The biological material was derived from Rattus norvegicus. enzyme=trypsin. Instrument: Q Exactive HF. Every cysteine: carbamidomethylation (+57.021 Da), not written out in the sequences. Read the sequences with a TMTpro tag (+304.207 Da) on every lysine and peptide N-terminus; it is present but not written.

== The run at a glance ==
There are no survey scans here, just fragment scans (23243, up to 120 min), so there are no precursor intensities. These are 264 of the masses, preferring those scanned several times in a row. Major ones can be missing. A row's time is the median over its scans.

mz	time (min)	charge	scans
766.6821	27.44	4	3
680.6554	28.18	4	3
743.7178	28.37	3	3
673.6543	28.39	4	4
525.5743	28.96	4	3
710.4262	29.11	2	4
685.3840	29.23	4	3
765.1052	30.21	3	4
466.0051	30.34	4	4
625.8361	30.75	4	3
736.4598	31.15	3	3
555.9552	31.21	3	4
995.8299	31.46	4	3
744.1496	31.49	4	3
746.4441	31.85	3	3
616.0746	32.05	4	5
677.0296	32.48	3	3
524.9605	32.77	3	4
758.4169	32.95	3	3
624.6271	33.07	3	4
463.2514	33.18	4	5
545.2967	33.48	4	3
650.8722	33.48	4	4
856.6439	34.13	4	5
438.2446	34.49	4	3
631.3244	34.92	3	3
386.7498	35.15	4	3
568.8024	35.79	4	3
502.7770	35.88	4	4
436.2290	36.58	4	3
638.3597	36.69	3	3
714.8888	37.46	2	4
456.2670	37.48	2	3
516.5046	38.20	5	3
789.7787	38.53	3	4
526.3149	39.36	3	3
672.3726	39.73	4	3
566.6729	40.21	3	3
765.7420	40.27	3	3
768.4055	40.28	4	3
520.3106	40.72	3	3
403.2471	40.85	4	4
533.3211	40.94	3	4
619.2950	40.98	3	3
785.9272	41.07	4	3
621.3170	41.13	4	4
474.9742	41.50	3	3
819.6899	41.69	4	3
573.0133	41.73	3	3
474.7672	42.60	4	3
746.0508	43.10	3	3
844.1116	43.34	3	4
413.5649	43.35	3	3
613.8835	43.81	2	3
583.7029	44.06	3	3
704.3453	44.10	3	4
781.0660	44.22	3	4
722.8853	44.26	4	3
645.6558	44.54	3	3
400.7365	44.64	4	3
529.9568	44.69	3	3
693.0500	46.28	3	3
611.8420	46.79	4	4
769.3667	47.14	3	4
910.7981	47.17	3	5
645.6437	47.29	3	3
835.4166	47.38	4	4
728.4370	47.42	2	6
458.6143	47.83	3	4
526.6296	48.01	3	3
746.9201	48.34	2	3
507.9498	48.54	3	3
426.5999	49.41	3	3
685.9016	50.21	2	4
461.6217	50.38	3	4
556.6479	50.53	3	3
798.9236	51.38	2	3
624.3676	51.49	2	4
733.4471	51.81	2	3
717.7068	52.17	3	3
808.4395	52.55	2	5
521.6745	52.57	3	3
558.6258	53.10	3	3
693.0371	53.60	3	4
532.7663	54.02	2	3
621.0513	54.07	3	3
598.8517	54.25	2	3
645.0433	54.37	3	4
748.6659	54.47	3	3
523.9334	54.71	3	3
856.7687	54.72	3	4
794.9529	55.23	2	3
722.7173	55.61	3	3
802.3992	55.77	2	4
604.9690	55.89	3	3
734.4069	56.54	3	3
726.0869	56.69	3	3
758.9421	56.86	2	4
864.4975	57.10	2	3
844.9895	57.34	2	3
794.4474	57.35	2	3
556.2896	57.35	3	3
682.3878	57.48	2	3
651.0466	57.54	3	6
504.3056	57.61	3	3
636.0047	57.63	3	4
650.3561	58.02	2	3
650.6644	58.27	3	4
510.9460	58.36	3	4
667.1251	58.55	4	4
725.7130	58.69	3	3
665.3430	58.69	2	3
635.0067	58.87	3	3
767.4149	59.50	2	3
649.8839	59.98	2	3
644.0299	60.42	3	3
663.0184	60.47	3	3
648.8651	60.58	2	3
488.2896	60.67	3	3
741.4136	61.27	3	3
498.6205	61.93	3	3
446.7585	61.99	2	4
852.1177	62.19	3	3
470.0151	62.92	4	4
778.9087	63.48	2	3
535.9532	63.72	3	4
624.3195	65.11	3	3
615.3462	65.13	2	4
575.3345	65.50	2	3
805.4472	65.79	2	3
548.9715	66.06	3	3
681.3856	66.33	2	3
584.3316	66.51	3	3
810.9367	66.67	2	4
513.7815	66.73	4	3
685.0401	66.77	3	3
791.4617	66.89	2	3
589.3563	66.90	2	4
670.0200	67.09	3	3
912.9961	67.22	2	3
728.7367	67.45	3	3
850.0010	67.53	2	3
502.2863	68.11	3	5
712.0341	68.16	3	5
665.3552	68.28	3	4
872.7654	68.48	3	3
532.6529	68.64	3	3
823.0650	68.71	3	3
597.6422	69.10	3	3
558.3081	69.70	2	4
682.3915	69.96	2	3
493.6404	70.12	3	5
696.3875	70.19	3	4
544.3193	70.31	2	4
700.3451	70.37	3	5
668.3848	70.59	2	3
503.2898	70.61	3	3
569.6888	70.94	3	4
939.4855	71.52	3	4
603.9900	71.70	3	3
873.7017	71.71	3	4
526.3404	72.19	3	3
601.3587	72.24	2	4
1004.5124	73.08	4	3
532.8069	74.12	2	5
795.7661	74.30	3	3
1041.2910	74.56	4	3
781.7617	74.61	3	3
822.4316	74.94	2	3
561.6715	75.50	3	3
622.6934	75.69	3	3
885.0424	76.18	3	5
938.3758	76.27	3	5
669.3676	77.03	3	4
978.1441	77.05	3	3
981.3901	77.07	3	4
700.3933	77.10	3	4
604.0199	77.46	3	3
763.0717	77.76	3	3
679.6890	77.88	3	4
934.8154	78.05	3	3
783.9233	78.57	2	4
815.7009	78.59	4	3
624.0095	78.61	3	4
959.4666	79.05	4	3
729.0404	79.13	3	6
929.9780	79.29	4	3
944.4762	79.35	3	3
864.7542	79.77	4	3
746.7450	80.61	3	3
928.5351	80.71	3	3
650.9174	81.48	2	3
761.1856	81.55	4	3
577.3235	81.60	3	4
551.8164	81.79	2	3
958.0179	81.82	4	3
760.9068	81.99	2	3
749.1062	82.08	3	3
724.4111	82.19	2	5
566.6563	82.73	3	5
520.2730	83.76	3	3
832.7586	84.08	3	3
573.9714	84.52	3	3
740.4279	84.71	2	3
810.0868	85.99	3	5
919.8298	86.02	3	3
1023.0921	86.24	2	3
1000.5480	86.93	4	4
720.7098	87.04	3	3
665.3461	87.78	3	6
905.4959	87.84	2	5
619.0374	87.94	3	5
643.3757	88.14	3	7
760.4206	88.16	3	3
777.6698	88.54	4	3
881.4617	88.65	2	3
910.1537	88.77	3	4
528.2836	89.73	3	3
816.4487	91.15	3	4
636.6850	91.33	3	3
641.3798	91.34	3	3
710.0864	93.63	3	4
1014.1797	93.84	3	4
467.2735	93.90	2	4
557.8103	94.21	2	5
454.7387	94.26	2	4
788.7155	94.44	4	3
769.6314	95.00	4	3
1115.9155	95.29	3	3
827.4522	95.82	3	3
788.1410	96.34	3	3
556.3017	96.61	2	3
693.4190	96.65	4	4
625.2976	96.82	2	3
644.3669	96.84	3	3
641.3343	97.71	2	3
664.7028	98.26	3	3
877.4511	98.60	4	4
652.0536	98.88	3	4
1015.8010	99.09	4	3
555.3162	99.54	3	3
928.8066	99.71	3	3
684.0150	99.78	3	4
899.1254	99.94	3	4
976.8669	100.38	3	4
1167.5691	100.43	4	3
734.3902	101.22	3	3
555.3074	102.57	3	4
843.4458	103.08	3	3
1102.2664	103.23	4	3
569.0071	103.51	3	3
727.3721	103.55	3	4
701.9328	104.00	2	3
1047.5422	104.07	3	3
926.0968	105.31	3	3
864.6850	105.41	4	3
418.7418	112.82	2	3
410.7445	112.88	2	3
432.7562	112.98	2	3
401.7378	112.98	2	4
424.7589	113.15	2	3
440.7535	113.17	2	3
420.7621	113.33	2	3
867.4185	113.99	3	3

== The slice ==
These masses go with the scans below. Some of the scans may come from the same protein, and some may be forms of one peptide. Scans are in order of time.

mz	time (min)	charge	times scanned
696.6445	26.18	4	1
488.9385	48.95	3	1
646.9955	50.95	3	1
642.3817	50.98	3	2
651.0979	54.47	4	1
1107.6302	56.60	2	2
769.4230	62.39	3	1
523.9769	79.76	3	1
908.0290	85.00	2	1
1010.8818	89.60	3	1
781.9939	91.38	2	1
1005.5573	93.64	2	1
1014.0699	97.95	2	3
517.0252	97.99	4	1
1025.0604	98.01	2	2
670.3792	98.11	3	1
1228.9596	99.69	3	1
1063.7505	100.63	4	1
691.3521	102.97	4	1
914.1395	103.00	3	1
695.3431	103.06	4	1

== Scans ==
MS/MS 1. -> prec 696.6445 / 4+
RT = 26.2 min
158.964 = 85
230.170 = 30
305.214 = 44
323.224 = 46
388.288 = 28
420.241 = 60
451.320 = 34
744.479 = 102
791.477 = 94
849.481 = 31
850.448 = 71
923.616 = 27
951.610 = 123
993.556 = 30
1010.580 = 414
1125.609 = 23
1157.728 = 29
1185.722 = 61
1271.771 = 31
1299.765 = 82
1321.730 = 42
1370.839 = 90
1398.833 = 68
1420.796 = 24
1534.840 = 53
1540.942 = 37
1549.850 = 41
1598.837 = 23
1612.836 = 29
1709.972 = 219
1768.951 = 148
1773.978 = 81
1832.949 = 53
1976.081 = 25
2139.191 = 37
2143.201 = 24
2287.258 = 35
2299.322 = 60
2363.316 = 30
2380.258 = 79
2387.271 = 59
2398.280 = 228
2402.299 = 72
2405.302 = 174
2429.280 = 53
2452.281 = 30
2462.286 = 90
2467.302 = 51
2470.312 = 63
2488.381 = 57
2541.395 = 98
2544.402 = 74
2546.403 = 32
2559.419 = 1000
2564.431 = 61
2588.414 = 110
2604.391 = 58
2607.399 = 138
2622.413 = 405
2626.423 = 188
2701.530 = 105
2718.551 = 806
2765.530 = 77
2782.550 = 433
What it could be: {"DVKPHNVM[Oxidation]IDHEHRK": "99%"}
Peaks accounted for:
451.320	y_1
744.479	y_3
1010.580	y_5
1125.609	y_6
1598.837	y_10
1832.949	y_12
420.241	b_1
951.610	b_3
1185.722	b_5
1299.765	b_6
1398.833	b_7
1773.978	b_10
993.556	y_5-NH3
1321.730	y_8-CH4SO
1420.796	y_9-CH4SO
1534.840	y_10-CH4SO
1768.951	y_12-CH4SO
1709.972	b_10-CH4SO
1976.081	b_12-CH4SO
923.616	a_3
1157.728	a_5
1271.771	a_6
1370.839	a_7
305.214	whole tag

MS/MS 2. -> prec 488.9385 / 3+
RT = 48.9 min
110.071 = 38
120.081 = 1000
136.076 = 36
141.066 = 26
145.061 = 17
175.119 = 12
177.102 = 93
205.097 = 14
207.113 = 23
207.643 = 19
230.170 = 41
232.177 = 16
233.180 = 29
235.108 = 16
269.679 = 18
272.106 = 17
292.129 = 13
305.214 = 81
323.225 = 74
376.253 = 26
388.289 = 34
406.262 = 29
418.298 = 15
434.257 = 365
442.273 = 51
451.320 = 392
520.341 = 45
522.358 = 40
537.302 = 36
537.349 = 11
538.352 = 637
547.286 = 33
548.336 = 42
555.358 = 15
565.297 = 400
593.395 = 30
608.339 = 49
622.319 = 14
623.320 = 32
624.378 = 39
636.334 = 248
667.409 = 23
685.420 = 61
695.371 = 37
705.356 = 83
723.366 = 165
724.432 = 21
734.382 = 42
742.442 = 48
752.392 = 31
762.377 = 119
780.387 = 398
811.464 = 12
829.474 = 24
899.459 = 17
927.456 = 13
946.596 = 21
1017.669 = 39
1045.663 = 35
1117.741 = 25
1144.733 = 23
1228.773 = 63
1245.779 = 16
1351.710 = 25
What it could be: {"EMASGFSK": "99%"}
Peaks accounted for:
451.320	y_1
538.352	y_2
269.679	y_2 2+
685.420	y_3
742.442	y_4
829.474	y_5
434.257	b_1
565.297	b_2
636.334	b_3
723.366	b_4
780.387	b_5
927.456	b_6
520.341	y_2-H2O
667.409	y_3-H2O
724.432	y_4-H2O
811.464	y_5-H2O
547.286	b_2-H2O
705.356	b_4-H2O
762.377	b_5-H2O
406.262	a_1
537.302	a_2
608.339	a_3
695.371	a_4
752.392	a_5
899.459	a_6
145.061	SG internal
177.102	GF-CO internal
205.097	GF internal
207.113	FS-CO internal
235.108	FS internal
292.129	SGF internal
120.081	imm F
305.214	whole tag

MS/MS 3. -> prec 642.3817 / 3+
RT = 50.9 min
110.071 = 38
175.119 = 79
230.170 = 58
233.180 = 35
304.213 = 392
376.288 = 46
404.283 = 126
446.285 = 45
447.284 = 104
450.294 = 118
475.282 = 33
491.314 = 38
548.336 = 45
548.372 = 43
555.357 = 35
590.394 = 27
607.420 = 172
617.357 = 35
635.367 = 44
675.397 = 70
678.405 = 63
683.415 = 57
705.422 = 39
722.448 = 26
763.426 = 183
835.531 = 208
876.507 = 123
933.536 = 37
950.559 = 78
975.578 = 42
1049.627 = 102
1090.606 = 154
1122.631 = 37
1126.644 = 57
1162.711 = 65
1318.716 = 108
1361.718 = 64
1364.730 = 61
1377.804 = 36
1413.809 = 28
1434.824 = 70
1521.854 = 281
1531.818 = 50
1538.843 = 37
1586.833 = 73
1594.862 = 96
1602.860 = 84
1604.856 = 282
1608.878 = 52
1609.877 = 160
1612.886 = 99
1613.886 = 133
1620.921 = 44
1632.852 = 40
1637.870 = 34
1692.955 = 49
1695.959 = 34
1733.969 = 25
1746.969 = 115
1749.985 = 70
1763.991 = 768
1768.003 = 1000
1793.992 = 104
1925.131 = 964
What it could be: {"VSGSQIVDIDKR": "99%"}
Peaks accounted for:
175.119	y_1
607.420	y_2
304.213	y_2 2+
722.448	y_3
835.531	y_4
950.559	y_5
1049.627	y_6
1162.711	y_7
1377.804	y_9
1434.824	y_10
1521.854	y_11
404.283	b_1
491.314	b_2
548.336	b_3
635.367	b_4
763.426	b_5
876.507	b_6
975.578	b_7
1090.606	b_8
1318.716	b_10
590.394	y_2-NH3
705.422	y_3-NH3
933.536	y_5-NH3
617.357	b_4-H2O
376.288	a_1
1925.131	precursor

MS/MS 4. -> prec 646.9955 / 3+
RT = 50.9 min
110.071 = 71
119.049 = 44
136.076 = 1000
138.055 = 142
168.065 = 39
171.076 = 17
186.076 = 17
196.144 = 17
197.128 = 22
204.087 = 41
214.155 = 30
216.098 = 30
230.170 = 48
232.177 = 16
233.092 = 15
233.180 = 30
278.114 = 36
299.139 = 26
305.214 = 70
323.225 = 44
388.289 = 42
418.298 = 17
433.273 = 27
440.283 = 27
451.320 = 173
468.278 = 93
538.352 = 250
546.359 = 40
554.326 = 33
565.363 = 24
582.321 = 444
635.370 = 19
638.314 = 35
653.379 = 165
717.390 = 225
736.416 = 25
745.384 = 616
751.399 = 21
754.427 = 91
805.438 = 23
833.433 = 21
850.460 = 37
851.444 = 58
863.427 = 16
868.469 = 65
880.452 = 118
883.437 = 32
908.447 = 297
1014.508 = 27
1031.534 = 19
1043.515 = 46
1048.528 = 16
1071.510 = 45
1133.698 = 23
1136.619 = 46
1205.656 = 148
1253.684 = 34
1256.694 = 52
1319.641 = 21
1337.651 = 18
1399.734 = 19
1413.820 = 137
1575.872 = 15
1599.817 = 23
What it could be: {"YNYYYNTDSK": "99%"}
Peaks accounted for:
451.320	y_1
538.352	y_2
653.379	y_3
754.427	y_4
868.469	y_5
1031.534	y_6
468.278	b_1
582.321	b_2
745.384	b_3
908.447	b_4
1071.510	b_5
635.370	y_3-H2O
736.416	y_4-H2O
850.460	y_5-H2O
851.444	y_5-NH3
1014.508	y_6-NH3
440.283	a_1
554.326	a_2
717.390	a_3
880.452	a_4
1043.515	a_5
216.098	NT internal
278.114	NY internal
136.076	imm Y
305.214	whole tag

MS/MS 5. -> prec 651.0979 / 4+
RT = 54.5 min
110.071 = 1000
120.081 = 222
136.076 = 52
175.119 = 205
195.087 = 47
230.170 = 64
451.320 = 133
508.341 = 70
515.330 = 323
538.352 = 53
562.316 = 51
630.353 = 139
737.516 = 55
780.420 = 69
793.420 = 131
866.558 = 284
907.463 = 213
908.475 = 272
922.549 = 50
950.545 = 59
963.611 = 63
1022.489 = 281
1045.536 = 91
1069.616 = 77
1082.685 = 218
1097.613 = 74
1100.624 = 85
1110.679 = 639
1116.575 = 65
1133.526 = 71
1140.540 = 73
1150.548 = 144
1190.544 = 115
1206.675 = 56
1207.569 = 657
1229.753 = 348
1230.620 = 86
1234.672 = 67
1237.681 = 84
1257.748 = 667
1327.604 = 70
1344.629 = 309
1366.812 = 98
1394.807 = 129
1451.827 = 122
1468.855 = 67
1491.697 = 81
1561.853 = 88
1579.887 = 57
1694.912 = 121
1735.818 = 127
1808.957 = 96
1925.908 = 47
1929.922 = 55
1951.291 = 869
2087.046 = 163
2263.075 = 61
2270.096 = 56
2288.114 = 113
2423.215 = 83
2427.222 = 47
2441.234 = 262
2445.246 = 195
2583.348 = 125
What it could be: {"KEPFFHGQDNYDQLVR": "99%"}
Peaks accounted for:
175.119	y_1
515.330	y_4
630.353	y_5
793.420	y_6
907.463	y_7
1022.489	y_8
1150.548	y_9
1207.569	y_10
1344.629	y_11
1491.697	y_12
1735.818	y_14
737.516	b_1
866.558	b_2
963.611	b_3
1110.679	b_4
1257.748	b_5
1394.807	b_6
1451.827	b_7
1579.887	b_8
1694.912	b_9
1808.957	b_10
2087.046	b_12
1133.526	y_9-NH3
1190.544	y_10-NH3
1327.604	y_11-NH3
1082.685	a_4
1229.753	a_5
1366.812	a_6
195.087	HG internal
110.071	imm H
120.081	imm F
136.076	imm Y

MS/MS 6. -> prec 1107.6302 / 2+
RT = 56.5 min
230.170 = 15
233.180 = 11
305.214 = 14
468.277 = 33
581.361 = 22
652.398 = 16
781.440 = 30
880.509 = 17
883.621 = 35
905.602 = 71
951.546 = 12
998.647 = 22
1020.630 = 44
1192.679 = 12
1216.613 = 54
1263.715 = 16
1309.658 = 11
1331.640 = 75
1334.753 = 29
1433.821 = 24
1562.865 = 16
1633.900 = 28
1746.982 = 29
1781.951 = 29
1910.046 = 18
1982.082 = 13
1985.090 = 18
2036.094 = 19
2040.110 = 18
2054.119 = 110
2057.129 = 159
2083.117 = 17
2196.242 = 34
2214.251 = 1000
What it could be: {"YLAEVAAGDDKK and a sodium ion in place of a proton (+21.982 Da), position not fixed by the fragments": "90%"}
Peaks accounted for:
883.621	y_2
998.647	y_3
1192.679	y_5
1263.715	y_6
1334.753	y_7
1433.821	y_8
1562.865	y_9
1633.900	y_10
1746.982	y_11
468.277	b_1
581.361	b_2
652.398	b_3
781.440	b_4
880.509	b_5
951.546	b_6
1216.613	b_9
1331.640	b_10
2214.251	precursor
305.214	whole tag

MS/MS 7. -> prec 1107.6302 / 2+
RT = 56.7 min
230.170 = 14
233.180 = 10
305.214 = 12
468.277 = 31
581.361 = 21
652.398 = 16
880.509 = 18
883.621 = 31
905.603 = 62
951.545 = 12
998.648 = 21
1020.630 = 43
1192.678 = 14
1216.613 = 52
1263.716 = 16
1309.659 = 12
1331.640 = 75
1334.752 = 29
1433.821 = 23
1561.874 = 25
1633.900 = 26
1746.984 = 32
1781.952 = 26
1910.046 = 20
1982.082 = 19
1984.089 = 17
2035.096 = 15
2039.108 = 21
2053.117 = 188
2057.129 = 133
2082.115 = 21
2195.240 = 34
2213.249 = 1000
What it could be: no reliable match

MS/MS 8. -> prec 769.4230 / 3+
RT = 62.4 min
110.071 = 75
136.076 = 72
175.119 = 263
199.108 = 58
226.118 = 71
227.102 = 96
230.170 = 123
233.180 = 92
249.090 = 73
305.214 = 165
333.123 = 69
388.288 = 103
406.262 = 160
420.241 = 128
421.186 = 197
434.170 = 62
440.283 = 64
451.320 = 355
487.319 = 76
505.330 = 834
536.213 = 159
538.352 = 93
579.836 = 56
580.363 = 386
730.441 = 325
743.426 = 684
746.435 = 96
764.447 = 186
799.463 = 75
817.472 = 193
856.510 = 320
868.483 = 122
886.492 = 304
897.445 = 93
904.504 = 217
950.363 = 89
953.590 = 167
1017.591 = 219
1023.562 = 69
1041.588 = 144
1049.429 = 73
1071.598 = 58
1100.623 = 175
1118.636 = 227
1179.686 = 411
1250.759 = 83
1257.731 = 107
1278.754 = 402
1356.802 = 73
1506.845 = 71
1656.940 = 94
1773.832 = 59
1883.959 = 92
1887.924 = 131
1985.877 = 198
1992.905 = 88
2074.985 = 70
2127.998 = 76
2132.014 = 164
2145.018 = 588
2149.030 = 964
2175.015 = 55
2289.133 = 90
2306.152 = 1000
What it could be: {"TVPQSSLTM[Oxidation]GQLYEK": "99%"}
Peaks accounted for:
451.320	y_1
580.363	y_2
743.426	y_3
856.510	y_4
1041.588	y_6
406.262	b_1
505.330	b_2
730.441	b_4
817.472	b_5
904.504	b_6
1017.591	b_7
1118.636	b_8
420.241	y_4-NH3 2+
1883.959	y_14-NH3
487.319	b_2-H2O
799.463	b_5-H2O
886.492	b_6-H2O
1100.623	b_8-H2O
226.118	PQ internal
249.090	TM[Oxidation] internal
333.123	M[Oxidation]GQ internal
434.170	TM[Oxidation]GQ internal
136.076	imm Y
305.214	whole tag

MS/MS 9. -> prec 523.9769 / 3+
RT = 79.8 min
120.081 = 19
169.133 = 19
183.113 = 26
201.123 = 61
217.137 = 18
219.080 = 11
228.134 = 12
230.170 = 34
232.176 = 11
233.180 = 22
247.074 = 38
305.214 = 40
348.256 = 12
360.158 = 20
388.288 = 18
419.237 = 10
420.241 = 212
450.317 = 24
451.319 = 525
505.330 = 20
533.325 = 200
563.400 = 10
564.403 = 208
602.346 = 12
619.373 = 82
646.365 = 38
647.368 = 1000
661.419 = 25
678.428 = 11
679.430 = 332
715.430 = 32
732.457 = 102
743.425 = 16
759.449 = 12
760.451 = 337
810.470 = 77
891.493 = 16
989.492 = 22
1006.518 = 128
What it could be: {"DLNLMDIK": "99%"}
Peaks accounted for:
451.319	y_1
564.403	y_2
679.430	y_3
810.470	y_4
420.241	b_1
533.325	b_2
647.368	b_3
760.451	b_4
891.493	b_5
1006.518	b_6
661.419	y_3-H2O
743.425	b_4-NH3
989.492	b_6-NH3
505.330	a_2
619.373	a_3
732.457	a_4
219.080	MD-CO internal
228.134	LN internal
247.074	MD internal
360.158	LMD internal
305.214	whole tag

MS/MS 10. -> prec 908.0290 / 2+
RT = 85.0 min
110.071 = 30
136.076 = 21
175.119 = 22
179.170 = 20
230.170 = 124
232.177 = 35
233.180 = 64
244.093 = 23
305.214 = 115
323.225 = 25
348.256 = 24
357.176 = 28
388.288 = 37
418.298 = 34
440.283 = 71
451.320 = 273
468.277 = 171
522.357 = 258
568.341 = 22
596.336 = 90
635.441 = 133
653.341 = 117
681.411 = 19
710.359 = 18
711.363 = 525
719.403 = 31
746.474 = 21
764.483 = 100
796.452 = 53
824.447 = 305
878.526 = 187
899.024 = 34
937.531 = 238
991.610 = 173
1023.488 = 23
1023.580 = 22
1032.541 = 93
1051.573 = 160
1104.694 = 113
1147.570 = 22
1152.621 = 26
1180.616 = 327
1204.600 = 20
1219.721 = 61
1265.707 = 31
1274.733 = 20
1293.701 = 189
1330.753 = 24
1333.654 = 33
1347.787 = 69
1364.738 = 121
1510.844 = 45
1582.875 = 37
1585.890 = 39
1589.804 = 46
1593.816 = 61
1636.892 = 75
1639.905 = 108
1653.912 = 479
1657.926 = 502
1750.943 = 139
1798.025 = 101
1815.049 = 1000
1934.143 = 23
What it could be: {"YQDILNEIAK": "99%"}
Peaks accounted for:
451.320	y_1
522.357	y_2
635.441	y_3
764.483	y_4
878.526	y_5
991.610	y_6
1104.694	y_7
1219.721	y_8
1347.787	y_9
468.277	b_1
596.336	b_2
711.363	b_3
824.447	b_4
937.531	b_5
1051.573	b_6
1180.616	b_7
1293.701	b_8
1364.738	b_9
746.474	y_4-H2O
1330.753	y_9-NH3
440.283	a_1
568.341	a_2
796.452	a_4
1023.580	a_6
1152.621	a_7
1265.707	a_8
899.024	precursor-H2O 2+
1815.049	precursor
244.093	QD internal
357.176	QDI internal
136.076	imm Y
305.214	whole tag

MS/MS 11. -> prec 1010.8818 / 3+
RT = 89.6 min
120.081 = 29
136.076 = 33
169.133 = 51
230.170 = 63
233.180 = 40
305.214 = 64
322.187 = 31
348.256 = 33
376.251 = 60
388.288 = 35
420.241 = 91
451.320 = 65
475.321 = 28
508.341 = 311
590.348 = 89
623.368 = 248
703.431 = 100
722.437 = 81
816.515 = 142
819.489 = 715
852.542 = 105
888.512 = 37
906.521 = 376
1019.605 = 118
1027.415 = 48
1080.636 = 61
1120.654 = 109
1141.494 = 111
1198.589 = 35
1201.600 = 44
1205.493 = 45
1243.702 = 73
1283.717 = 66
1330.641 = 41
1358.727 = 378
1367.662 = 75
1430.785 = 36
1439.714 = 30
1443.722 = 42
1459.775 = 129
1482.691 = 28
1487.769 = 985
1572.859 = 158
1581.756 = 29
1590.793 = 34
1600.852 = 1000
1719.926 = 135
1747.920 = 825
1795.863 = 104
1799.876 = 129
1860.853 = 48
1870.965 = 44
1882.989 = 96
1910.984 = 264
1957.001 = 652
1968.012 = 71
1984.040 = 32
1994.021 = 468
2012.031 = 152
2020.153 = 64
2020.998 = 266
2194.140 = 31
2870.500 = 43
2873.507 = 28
What it could be: {"DKPMYDEIFYTLSPVDGK": "99%"}
Peaks accounted for:
451.320	y_1
508.341	y_2
623.368	y_3
722.437	y_4
819.489	y_5
906.521	y_6
1019.605	y_7
1120.654	y_8
1283.717	y_9
1430.785	y_10
420.241	b_1
852.542	b_2
1080.636	b_4
1243.702	b_5
1358.727	b_6
1487.769	b_7
1600.852	b_8
1747.920	b_9
1910.984	b_10
2012.031	b_11
888.512	y_6-H2O
1994.021	b_11-H2O
2194.140	b_13-H2O
1459.775	a_7
1572.859	a_8
1719.926	a_9
1882.989	a_10
1984.040	a_11
120.081	imm F
136.076	imm Y
305.214	whole tag

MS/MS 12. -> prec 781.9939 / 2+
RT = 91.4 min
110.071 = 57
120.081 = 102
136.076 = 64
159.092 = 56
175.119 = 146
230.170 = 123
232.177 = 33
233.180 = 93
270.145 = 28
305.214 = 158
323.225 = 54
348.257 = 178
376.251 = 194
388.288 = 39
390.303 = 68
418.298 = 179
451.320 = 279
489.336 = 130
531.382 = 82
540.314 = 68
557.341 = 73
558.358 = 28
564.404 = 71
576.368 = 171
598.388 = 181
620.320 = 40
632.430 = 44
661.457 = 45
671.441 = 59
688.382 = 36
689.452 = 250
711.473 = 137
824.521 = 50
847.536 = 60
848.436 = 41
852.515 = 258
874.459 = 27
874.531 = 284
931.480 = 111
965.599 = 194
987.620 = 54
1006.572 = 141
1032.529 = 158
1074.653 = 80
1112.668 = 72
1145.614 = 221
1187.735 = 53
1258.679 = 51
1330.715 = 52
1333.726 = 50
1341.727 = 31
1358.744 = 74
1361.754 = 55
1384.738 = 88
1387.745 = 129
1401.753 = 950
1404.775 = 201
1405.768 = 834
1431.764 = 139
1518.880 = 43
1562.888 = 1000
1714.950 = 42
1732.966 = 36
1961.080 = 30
What it could be: {"ALSLYLFK": "99%"}
Peaks accounted for:
451.320	y_1
598.388	y_2
711.473	y_3
874.531	y_4
987.620	y_5
1074.653	y_6
1187.735	y_7
376.251	b_1
489.336	b_2
576.368	b_3
689.452	b_4
852.515	b_5
965.599	b_6
1112.668	b_7
558.358	b_3-H2O
671.441	b_4-H2O
348.257	a_1
661.457	a_4
824.521	a_5
120.081	imm F
136.076	imm Y
305.214	whole tag

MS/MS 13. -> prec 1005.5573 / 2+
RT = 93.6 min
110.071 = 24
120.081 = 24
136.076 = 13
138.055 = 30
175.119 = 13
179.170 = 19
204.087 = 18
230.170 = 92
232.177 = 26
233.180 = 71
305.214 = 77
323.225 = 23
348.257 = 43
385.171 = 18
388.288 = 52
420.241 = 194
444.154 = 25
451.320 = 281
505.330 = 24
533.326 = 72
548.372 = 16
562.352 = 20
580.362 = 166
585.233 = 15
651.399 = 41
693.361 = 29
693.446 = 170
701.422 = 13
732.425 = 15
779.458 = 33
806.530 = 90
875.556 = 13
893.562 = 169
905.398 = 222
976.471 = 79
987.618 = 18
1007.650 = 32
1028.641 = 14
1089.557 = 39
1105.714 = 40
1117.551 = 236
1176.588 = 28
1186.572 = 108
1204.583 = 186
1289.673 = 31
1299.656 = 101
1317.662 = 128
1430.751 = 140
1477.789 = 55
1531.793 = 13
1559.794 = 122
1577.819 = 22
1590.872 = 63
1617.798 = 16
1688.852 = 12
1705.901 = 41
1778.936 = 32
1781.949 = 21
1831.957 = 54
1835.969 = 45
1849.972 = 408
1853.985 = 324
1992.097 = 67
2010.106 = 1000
What it could be: {"DICN[Ammonia-loss]DVLSLLEK": "75%"}
Peaks accounted for:
451.320	y_1
580.362	y_2
693.446	y_3
806.530	y_4
893.562	y_5
1105.714	y_7
1477.789	y_10
1590.872	y_11
420.241	b_1
533.326	b_2
693.361	b_3
905.398	b_5
1117.551	b_7
1204.583	b_8
1317.662	b_9
1430.751	b_10
1559.794	b_11
562.352	y_2-H2O
875.556	y_5-H2O
1186.572	b_8-H2O
1299.656	b_9-H2O
505.330	a_2
1089.557	a_7
1176.588	a_8
1289.673	a_9
1531.793	a_11
2010.106	precursor
305.214	whole tag

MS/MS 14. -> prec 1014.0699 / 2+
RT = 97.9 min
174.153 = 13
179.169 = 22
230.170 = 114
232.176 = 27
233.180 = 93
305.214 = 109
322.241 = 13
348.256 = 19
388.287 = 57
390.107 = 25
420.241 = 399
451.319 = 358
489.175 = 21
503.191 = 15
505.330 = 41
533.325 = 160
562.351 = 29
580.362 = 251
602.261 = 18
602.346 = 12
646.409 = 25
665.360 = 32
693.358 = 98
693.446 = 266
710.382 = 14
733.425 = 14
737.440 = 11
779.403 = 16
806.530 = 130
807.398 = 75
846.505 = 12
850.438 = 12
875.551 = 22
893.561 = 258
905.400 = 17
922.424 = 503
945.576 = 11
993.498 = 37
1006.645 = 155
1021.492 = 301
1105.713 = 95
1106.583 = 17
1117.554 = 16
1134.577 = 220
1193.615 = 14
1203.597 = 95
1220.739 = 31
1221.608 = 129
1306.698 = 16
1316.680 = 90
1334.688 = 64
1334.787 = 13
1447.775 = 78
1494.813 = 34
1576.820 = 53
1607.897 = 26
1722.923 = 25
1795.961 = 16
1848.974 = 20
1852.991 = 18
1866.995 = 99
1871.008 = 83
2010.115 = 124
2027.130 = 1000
What it could be: {"DICNDVLSLLEK": "99%"}
Peaks accounted for:
451.319	y_1
580.362	y_2
693.446	y_3
806.530	y_4
893.561	y_5
1006.645	y_6
1105.713	y_7
1220.739	y_8
1334.787	y_9
1494.813	y_10
1607.897	y_11
420.241	b_1
533.325	b_2
693.358	b_3
807.398	b_4
922.424	b_5
1021.492	b_6
1134.577	b_7
1221.608	b_8
1334.688	b_9
1447.775	b_10
1576.820	b_11
562.351	y_2-H2O
875.551	y_5-H2O
905.400	b_5-NH3
1117.554	b_7-NH3
1203.597	b_8-H2O
1316.680	b_9-H2O
505.330	a_2
665.360	a_3
779.403	a_4
993.498	a_6
1106.583	a_7
1193.615	a_8
1306.698	a_9
2027.130	precursor
390.107	CND internal
489.175	CNDV internal
503.191	ICND internal
305.214	whole tag

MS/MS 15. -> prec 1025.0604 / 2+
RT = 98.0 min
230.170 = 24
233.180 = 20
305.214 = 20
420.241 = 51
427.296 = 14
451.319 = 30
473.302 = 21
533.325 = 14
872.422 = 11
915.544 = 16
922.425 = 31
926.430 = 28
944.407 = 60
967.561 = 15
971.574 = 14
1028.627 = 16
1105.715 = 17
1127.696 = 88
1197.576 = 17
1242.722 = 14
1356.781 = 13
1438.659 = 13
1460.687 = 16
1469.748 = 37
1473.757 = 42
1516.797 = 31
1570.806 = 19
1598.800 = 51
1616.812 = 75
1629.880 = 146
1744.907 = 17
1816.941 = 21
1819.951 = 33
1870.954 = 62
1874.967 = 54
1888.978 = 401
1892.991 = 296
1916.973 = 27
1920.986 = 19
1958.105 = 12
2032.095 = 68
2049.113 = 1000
Compared with scan 14, this peptide measures about 21.98 Da heavier. Recurring here: scan 14's b_1, b_2, b_5 and y_1. Moved by the same mass: that scan's b_11 to 1598.800, y_5 to 915.544, y_6 to 1028.627, y_7 to 1127.696, y_8 to 1242.722.
What it could be: {"DICNDVLSLLEK + a sodium ion in place of a proton (+21.982 Da) (site open)": "90%"}
Peaks accounted for:
451.319	y_1
915.544	y_5
1028.627	y_6
1127.696	y_7
1242.722	y_8
1516.797	y_10
1629.880	y_11
420.241	b_1
533.325	b_2
922.425	b_5
1598.800	b_11
1570.806	a_11
2049.113	precursor
305.214	whole tag

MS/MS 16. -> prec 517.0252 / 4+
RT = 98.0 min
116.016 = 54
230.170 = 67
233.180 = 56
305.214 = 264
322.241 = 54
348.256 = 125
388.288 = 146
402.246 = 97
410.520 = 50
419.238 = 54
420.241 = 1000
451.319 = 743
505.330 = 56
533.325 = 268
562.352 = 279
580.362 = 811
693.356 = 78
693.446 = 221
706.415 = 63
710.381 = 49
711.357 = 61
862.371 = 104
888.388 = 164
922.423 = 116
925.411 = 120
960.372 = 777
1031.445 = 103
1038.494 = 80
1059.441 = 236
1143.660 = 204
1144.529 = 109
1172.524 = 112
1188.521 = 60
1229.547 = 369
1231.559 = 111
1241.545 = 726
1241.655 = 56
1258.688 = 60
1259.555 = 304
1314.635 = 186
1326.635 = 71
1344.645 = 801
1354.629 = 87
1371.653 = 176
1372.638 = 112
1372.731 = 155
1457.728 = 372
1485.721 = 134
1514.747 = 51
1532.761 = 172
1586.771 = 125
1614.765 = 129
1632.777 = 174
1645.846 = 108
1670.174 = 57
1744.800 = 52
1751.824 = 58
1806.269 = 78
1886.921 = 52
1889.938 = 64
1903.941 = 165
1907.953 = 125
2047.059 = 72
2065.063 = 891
Against scan 14, the neutral mass is about 37.95 Da heavier. Shared peaks include that scan's b_1, b_2, b_3, y_1, y_2 and y_3. Shifted by that mass: that scan's b_5 to 960.372, b_6 to 1059.441, b_7 to 1172.524, b_8 to 1259.555, b_9 to 1372.638.
What it could be: {"DICNDVLSLLEK with a calcium ion in place of two protons (+37.947 Da); the site is not settled": "90%"}
Peaks accounted for:
451.319	y_1
580.362	y_2
693.446	y_3
1258.688	y_8
1372.731	y_9
1532.761	y_10
1645.846	y_11
420.241	b_1
533.325	b_2
693.356	b_3
960.372	b_5
1059.441	b_6
1172.524	b_7
1259.555	b_8
1372.638	b_9
1485.721	b_10
1614.765	b_11
562.352	y_2-H2O
1241.655	y_8-NH3
1514.747	y_10-H2O
1241.545	b_8-H2O
1354.629	b_9-H2O
505.330	a_2
1031.445	a_6
1144.529	a_7
1231.559	a_8
1344.645	a_9
1457.728	a_10
1586.771	a_11
305.214	whole tag

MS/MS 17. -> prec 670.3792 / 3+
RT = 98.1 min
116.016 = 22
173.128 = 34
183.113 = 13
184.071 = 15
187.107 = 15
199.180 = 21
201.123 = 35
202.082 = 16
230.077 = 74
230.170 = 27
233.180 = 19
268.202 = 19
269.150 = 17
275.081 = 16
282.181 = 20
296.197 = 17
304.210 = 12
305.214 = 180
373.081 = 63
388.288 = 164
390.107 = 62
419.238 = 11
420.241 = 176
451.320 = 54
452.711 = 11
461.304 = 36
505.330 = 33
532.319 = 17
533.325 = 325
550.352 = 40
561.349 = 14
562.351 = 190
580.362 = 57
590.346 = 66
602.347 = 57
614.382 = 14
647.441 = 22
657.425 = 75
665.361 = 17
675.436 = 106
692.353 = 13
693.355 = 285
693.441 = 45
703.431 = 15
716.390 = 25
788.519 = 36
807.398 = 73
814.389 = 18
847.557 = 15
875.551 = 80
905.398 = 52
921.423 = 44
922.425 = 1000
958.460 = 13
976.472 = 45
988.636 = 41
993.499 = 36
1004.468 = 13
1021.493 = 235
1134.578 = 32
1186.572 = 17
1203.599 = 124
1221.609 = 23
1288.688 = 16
Against scan 14, this peptide measures about 18.01 Da lighter. The peaks in common include that scan's b_2, b_3, b_4, b_5, b_6, b_7, b_8 and y_1. Shifted by that mass: scan 14's y_2 to 562.351, y_3 to 675.436, y_4 to 788.519, y_5 to 875.551, y_6 to 988.636.
What it could be: {"DICNDVLSLLE[Dehydrated]K": "65%", "DICNDVLS[Dehydrated]LLEK": "10%"}
Localization is not certain.
Peaks accounted for (best match):
451.320	y_1
562.351	y_2
675.436	y_3
788.519	y_4
875.551	y_5
988.636	y_6
420.241	b_1
533.325	b_2
693.355	b_3
807.398	b_4
922.425	b_5
1021.493	b_6
1134.578	b_7
1221.609	b_8
657.425	y_3-H2O
905.398	b_5-NH3
1004.468	b_6-NH3
1203.599	b_8-H2O
505.330	a_2
665.361	a_3
993.499	a_6
173.128	LS-CO internal
183.113	LS-H2O internal
201.123	LS internal
202.082	ND-CO internal
230.077	ND internal
275.081	CN internal
390.107	CND internal
305.214	whole tag

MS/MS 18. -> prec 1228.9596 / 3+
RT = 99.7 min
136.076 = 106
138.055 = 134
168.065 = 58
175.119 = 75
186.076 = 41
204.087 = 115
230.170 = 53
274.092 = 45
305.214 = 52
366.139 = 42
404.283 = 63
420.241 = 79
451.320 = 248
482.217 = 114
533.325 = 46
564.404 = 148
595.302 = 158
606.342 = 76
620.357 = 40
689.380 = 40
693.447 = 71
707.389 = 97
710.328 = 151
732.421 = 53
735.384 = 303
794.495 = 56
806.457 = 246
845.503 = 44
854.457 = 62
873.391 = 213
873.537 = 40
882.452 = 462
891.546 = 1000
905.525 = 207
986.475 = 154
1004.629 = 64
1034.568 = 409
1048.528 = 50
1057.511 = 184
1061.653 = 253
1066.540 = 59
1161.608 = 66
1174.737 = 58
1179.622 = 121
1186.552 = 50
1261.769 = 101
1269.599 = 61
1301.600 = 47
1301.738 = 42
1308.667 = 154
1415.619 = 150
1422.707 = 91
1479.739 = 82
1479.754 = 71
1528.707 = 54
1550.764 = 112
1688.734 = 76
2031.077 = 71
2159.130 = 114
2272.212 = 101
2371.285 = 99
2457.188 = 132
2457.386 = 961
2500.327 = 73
What it could be: {"DLSDFPSLENGAGTNDEDELSLGLPTELK": "99%"}
Peaks accounted for:
451.320	y_1
564.404	y_2
693.447	y_3
794.495	y_4
891.546	y_5
1004.629	y_6
1061.653	y_7
1174.737	y_8
1261.769	y_9
420.241	b_1
533.325	b_2
620.357	b_3
735.384	b_4
882.452	b_5
1066.540	b_7
1179.622	b_8
1308.667	b_9
1422.707	b_10
1479.739	b_11
1550.764	b_12
873.537	y_5-H2O
1048.528	b_7-H2O
1161.608	b_8-H2O
707.389	a_4
854.457	a_5
305.214	whole tag

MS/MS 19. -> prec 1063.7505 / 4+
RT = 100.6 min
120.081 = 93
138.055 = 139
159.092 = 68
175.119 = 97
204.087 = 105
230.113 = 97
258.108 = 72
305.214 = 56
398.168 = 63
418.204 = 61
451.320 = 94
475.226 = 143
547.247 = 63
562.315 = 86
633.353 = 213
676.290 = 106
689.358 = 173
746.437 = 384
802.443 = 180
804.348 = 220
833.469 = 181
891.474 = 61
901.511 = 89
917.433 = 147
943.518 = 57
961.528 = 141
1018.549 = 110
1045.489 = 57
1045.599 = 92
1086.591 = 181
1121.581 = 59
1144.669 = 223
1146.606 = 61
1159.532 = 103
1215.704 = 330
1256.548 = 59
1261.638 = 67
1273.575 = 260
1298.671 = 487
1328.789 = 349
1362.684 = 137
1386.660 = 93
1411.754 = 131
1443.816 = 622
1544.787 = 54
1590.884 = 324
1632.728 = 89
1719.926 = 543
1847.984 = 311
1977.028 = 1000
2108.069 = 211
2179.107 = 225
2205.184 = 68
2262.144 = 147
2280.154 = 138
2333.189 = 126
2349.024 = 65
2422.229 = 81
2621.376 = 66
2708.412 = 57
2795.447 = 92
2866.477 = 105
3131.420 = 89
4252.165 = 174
What it could be: {"QEALSQGQDTLSWNEIQNCIDMINNQIQEENER": "99%"}
Peaks accounted for:
175.119	y_1
418.204	y_3
547.247	y_4
676.290	y_5
804.348	y_6
917.433	y_7
1045.489	y_8
1159.532	y_9
1273.575	y_10
1386.660	y_11
1632.728	y_13
562.315	b_2
633.353	b_3
746.437	b_4
833.469	b_5
961.528	b_6
1018.549	b_7
1146.606	b_8
1261.638	b_9
1362.684	b_10
1256.548	y_10-NH3
943.518	b_6-H2O
1544.787	b_12-H2O
159.092	imm W
305.214	whole tag

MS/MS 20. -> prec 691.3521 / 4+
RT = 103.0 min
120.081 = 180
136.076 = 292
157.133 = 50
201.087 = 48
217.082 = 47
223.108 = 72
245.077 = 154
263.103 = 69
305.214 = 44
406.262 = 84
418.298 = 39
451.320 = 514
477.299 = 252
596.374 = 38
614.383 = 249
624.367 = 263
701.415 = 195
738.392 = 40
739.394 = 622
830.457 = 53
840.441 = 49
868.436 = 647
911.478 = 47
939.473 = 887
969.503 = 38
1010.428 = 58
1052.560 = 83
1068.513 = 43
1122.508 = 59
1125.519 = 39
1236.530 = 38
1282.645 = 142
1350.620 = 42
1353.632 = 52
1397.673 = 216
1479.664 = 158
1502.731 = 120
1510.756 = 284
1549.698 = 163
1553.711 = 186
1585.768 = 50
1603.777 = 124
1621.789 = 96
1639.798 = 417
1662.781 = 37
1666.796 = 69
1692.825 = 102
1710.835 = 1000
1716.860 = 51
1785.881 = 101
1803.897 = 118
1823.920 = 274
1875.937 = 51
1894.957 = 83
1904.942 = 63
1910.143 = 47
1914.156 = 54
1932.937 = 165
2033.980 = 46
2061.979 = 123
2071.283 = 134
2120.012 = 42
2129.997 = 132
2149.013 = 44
What it could be: {"TAFDEAIAELDTLSEESYK plus a sodium ion in place of a proton (+21.982 Da), site not determined": "90%"}
Peaks accounted for:
451.320	y_1
614.383	y_2
701.415	y_3
830.457	y_4
1397.673	y_9
1510.756	y_10
1639.798	y_11
1710.835	y_12
1823.920	y_13
1894.957	y_14
406.262	b_1
477.299	b_2
624.367	b_3
739.394	b_4
868.436	b_5
939.473	b_6
1052.560	b_7
1502.731	b_11
1603.777	b_12
1716.860	b_13
1803.897	b_14
1932.937	b_15
2061.979	b_16
2149.013	b_17
1621.789	y_11-H2O
1692.825	y_12-H2O
1585.768	b_12-H2O
1785.881	b_14-H2O
596.374	a_3
840.441	a_5
911.478	a_6
1904.942	a_15
2033.980	a_16
201.087	EA internal
217.082	SE internal
245.077	DE internal
263.103	FD internal
120.081	imm F
136.076	imm Y
305.214	whole tag

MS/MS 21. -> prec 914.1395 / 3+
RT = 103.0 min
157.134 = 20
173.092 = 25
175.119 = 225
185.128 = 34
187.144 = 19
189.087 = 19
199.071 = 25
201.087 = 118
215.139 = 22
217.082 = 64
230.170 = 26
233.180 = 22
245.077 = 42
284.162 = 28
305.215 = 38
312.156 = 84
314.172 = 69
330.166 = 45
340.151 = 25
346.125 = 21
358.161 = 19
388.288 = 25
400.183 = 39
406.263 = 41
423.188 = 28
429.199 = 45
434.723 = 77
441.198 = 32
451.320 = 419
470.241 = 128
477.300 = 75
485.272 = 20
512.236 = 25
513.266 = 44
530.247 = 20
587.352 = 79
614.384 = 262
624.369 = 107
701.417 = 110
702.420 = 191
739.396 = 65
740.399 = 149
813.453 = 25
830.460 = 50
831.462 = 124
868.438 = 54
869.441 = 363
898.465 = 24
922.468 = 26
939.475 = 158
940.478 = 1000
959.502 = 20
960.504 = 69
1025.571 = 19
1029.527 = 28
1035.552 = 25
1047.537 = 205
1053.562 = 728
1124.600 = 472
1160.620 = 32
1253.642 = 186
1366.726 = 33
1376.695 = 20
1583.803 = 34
Relative to scan 20, the neutral mass is about 21.98 Da lighter. Shared peaks include scan 20's b_3, b_4, b_5, b_6, y_1, y_2, y_3 and y_4.
What it could be: {"TAFDEAIAELDTLSEESYK": "99%"}
Peaks accounted for:
451.320	y_1
614.384	y_2
701.417	y_3
830.460	y_4
959.502	y_5
406.263	b_1
477.300	b_2
624.369	b_3
739.396	b_4
868.438	b_5
939.475	b_6
312.156	LDT-H2O internal
314.172	EAI internal
330.166	LDT internal
340.151	ELD-H2O internal
346.125	SEE internal
358.161	ELD internal
429.199	DEAI internal
305.215	whole tag

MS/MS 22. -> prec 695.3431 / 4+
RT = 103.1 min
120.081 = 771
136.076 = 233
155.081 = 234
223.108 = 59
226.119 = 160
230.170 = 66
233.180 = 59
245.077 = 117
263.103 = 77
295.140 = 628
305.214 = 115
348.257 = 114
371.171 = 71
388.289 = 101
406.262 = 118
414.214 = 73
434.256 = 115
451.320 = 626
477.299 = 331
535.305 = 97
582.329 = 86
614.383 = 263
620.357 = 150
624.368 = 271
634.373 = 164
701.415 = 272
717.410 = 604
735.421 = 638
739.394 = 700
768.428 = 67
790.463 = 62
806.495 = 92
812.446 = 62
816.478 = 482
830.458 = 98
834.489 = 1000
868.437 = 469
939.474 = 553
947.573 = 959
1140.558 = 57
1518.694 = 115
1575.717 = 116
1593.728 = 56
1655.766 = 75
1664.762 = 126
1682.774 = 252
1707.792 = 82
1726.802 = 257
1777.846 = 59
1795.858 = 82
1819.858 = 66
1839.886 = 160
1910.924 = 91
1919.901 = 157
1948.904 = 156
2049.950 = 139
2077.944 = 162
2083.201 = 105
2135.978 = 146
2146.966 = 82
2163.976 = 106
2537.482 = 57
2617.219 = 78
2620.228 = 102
Against scan 21, this peptide measures about 37.95 Da heavier. Recurring here: scan 21's b_3, b_4, b_5, b_6, y_1, y_2, y_3 and y_4.
What it could be: {"TAFDEAIAELDTLSEESYK and a calcium ion in place of two protons (+37.947 Da), position not fixed by the fragments": "90%"}
Peaks accounted for:
451.320	y_1
614.383	y_2
701.415	y_3
830.458	y_4
1655.766	y_11
1726.802	y_12
1839.886	y_13
1910.924	y_14
406.262	b_1
477.299	b_2
624.368	b_3
739.394	b_4
868.437	b_5
939.474	b_6
1518.694	b_11
1819.858	b_14
1948.904	b_15
2077.944	b_16
812.446	y_4-H2O
2146.966	b_17-H2O
2049.950	a_16
245.077	DE internal
263.103	FD internal
120.081	imm F
136.076	imm Y
305.214	whole tag

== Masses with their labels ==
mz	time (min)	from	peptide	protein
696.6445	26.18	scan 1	DVKPHNVM[Oxidation]IDHEHRK	Csnk2a1
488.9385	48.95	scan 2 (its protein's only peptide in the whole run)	EMASGFSK	Mboat7 (rests on one peptide)
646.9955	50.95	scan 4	YNYYYNTDSK	Iqgap2
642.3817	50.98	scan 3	VSGSQIVDIDKR	Gabarapl2
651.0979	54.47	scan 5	KEPFFHGQDNYDQLVR	a variant or close relative of Csnk2a1
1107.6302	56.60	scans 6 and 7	YLAEVAAGDDKK with a sodium ion in place of a proton (+21.982 Da); the site is not settled	Ywhaz
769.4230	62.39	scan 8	TVPQSSLTM[Oxidation]GQLYEK	Gabarapl2
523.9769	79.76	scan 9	DLNLMDIK	Iqgap2
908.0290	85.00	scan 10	YQDILNEIAK	Iqgap2
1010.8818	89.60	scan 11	DKPMYDEIFYTLSPVDGK	Ehd3
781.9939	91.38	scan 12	ALSLYLFK	Iqgap2
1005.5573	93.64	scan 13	DICN[Ammonia-loss]DVLSLLEK (uncertain)	Ywhaz, if the peptide is right
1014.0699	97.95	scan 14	DICNDVLSLLEK	Ywhaz
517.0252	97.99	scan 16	DICNDVLSLLEK with a calcium ion in place of two protons (+37.947 Da) (unlocalised)	Ywhaz
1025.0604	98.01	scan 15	DICNDVLSLLEK with a sodium ion in place of a proton (+21.982 Da) (unlocalised)	Ywhaz
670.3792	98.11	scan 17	DICNDVLSLLE[Dehydrated]K (uncertain)	Ywhaz, if the peptide is right
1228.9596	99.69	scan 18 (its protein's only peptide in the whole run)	DLSDFPSLENGAGTNDEDELSLGLPTELK	Retreg1 (rests on one peptide)
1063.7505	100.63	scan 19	QEALSQGQDTLSWNEIQNCIDMINNQIQEENER	Iqgap2
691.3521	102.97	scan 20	TAFDEAIAELDTLSEESYK, carrying a sodium ion in place of a proton (+21.982 Da) at an undetermined site	Ywhaz
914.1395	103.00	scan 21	TAFDEAIAELDTLSEESYK	Ywhaz
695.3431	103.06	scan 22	TAFDEAIAELDTLSEESYK with a calcium ion in place of two protons (+37.947 Da); the site is not settled	Ywhaz

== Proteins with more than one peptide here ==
- Scans 1 and 5: 2 peptides of Casein kinase II subunit alpha (Csnk2a1, P19139) or of its close relatives.
- Scans 3 and 8: 2 peptides of Gamma-aminobutyric acid receptor-associated protein-like 2 (Gabarapl2, P60522). These scans cover residues 36-47 and 83-97 of its 117 residues.
- Scans 4, 9, 10, 12 and 19: 5 peptides of IQ motif containing GTPase activating protein 2 (Iqgap2, A0A8I6AM38). These scans cover residues 151-158, 421-453, 609-618, 824-831 and 1393-1402 of its 1575 residues.
- Scans 6, 14, 15, 16, 20, 21 and 22: 3 peptides of 14-3-3 protein zeta/delta (Ywhaz, P63102). These scans cover residues 92-103, 128-139 and 194-212 of its 245 residues. Scans 13 and 17 may belong here too.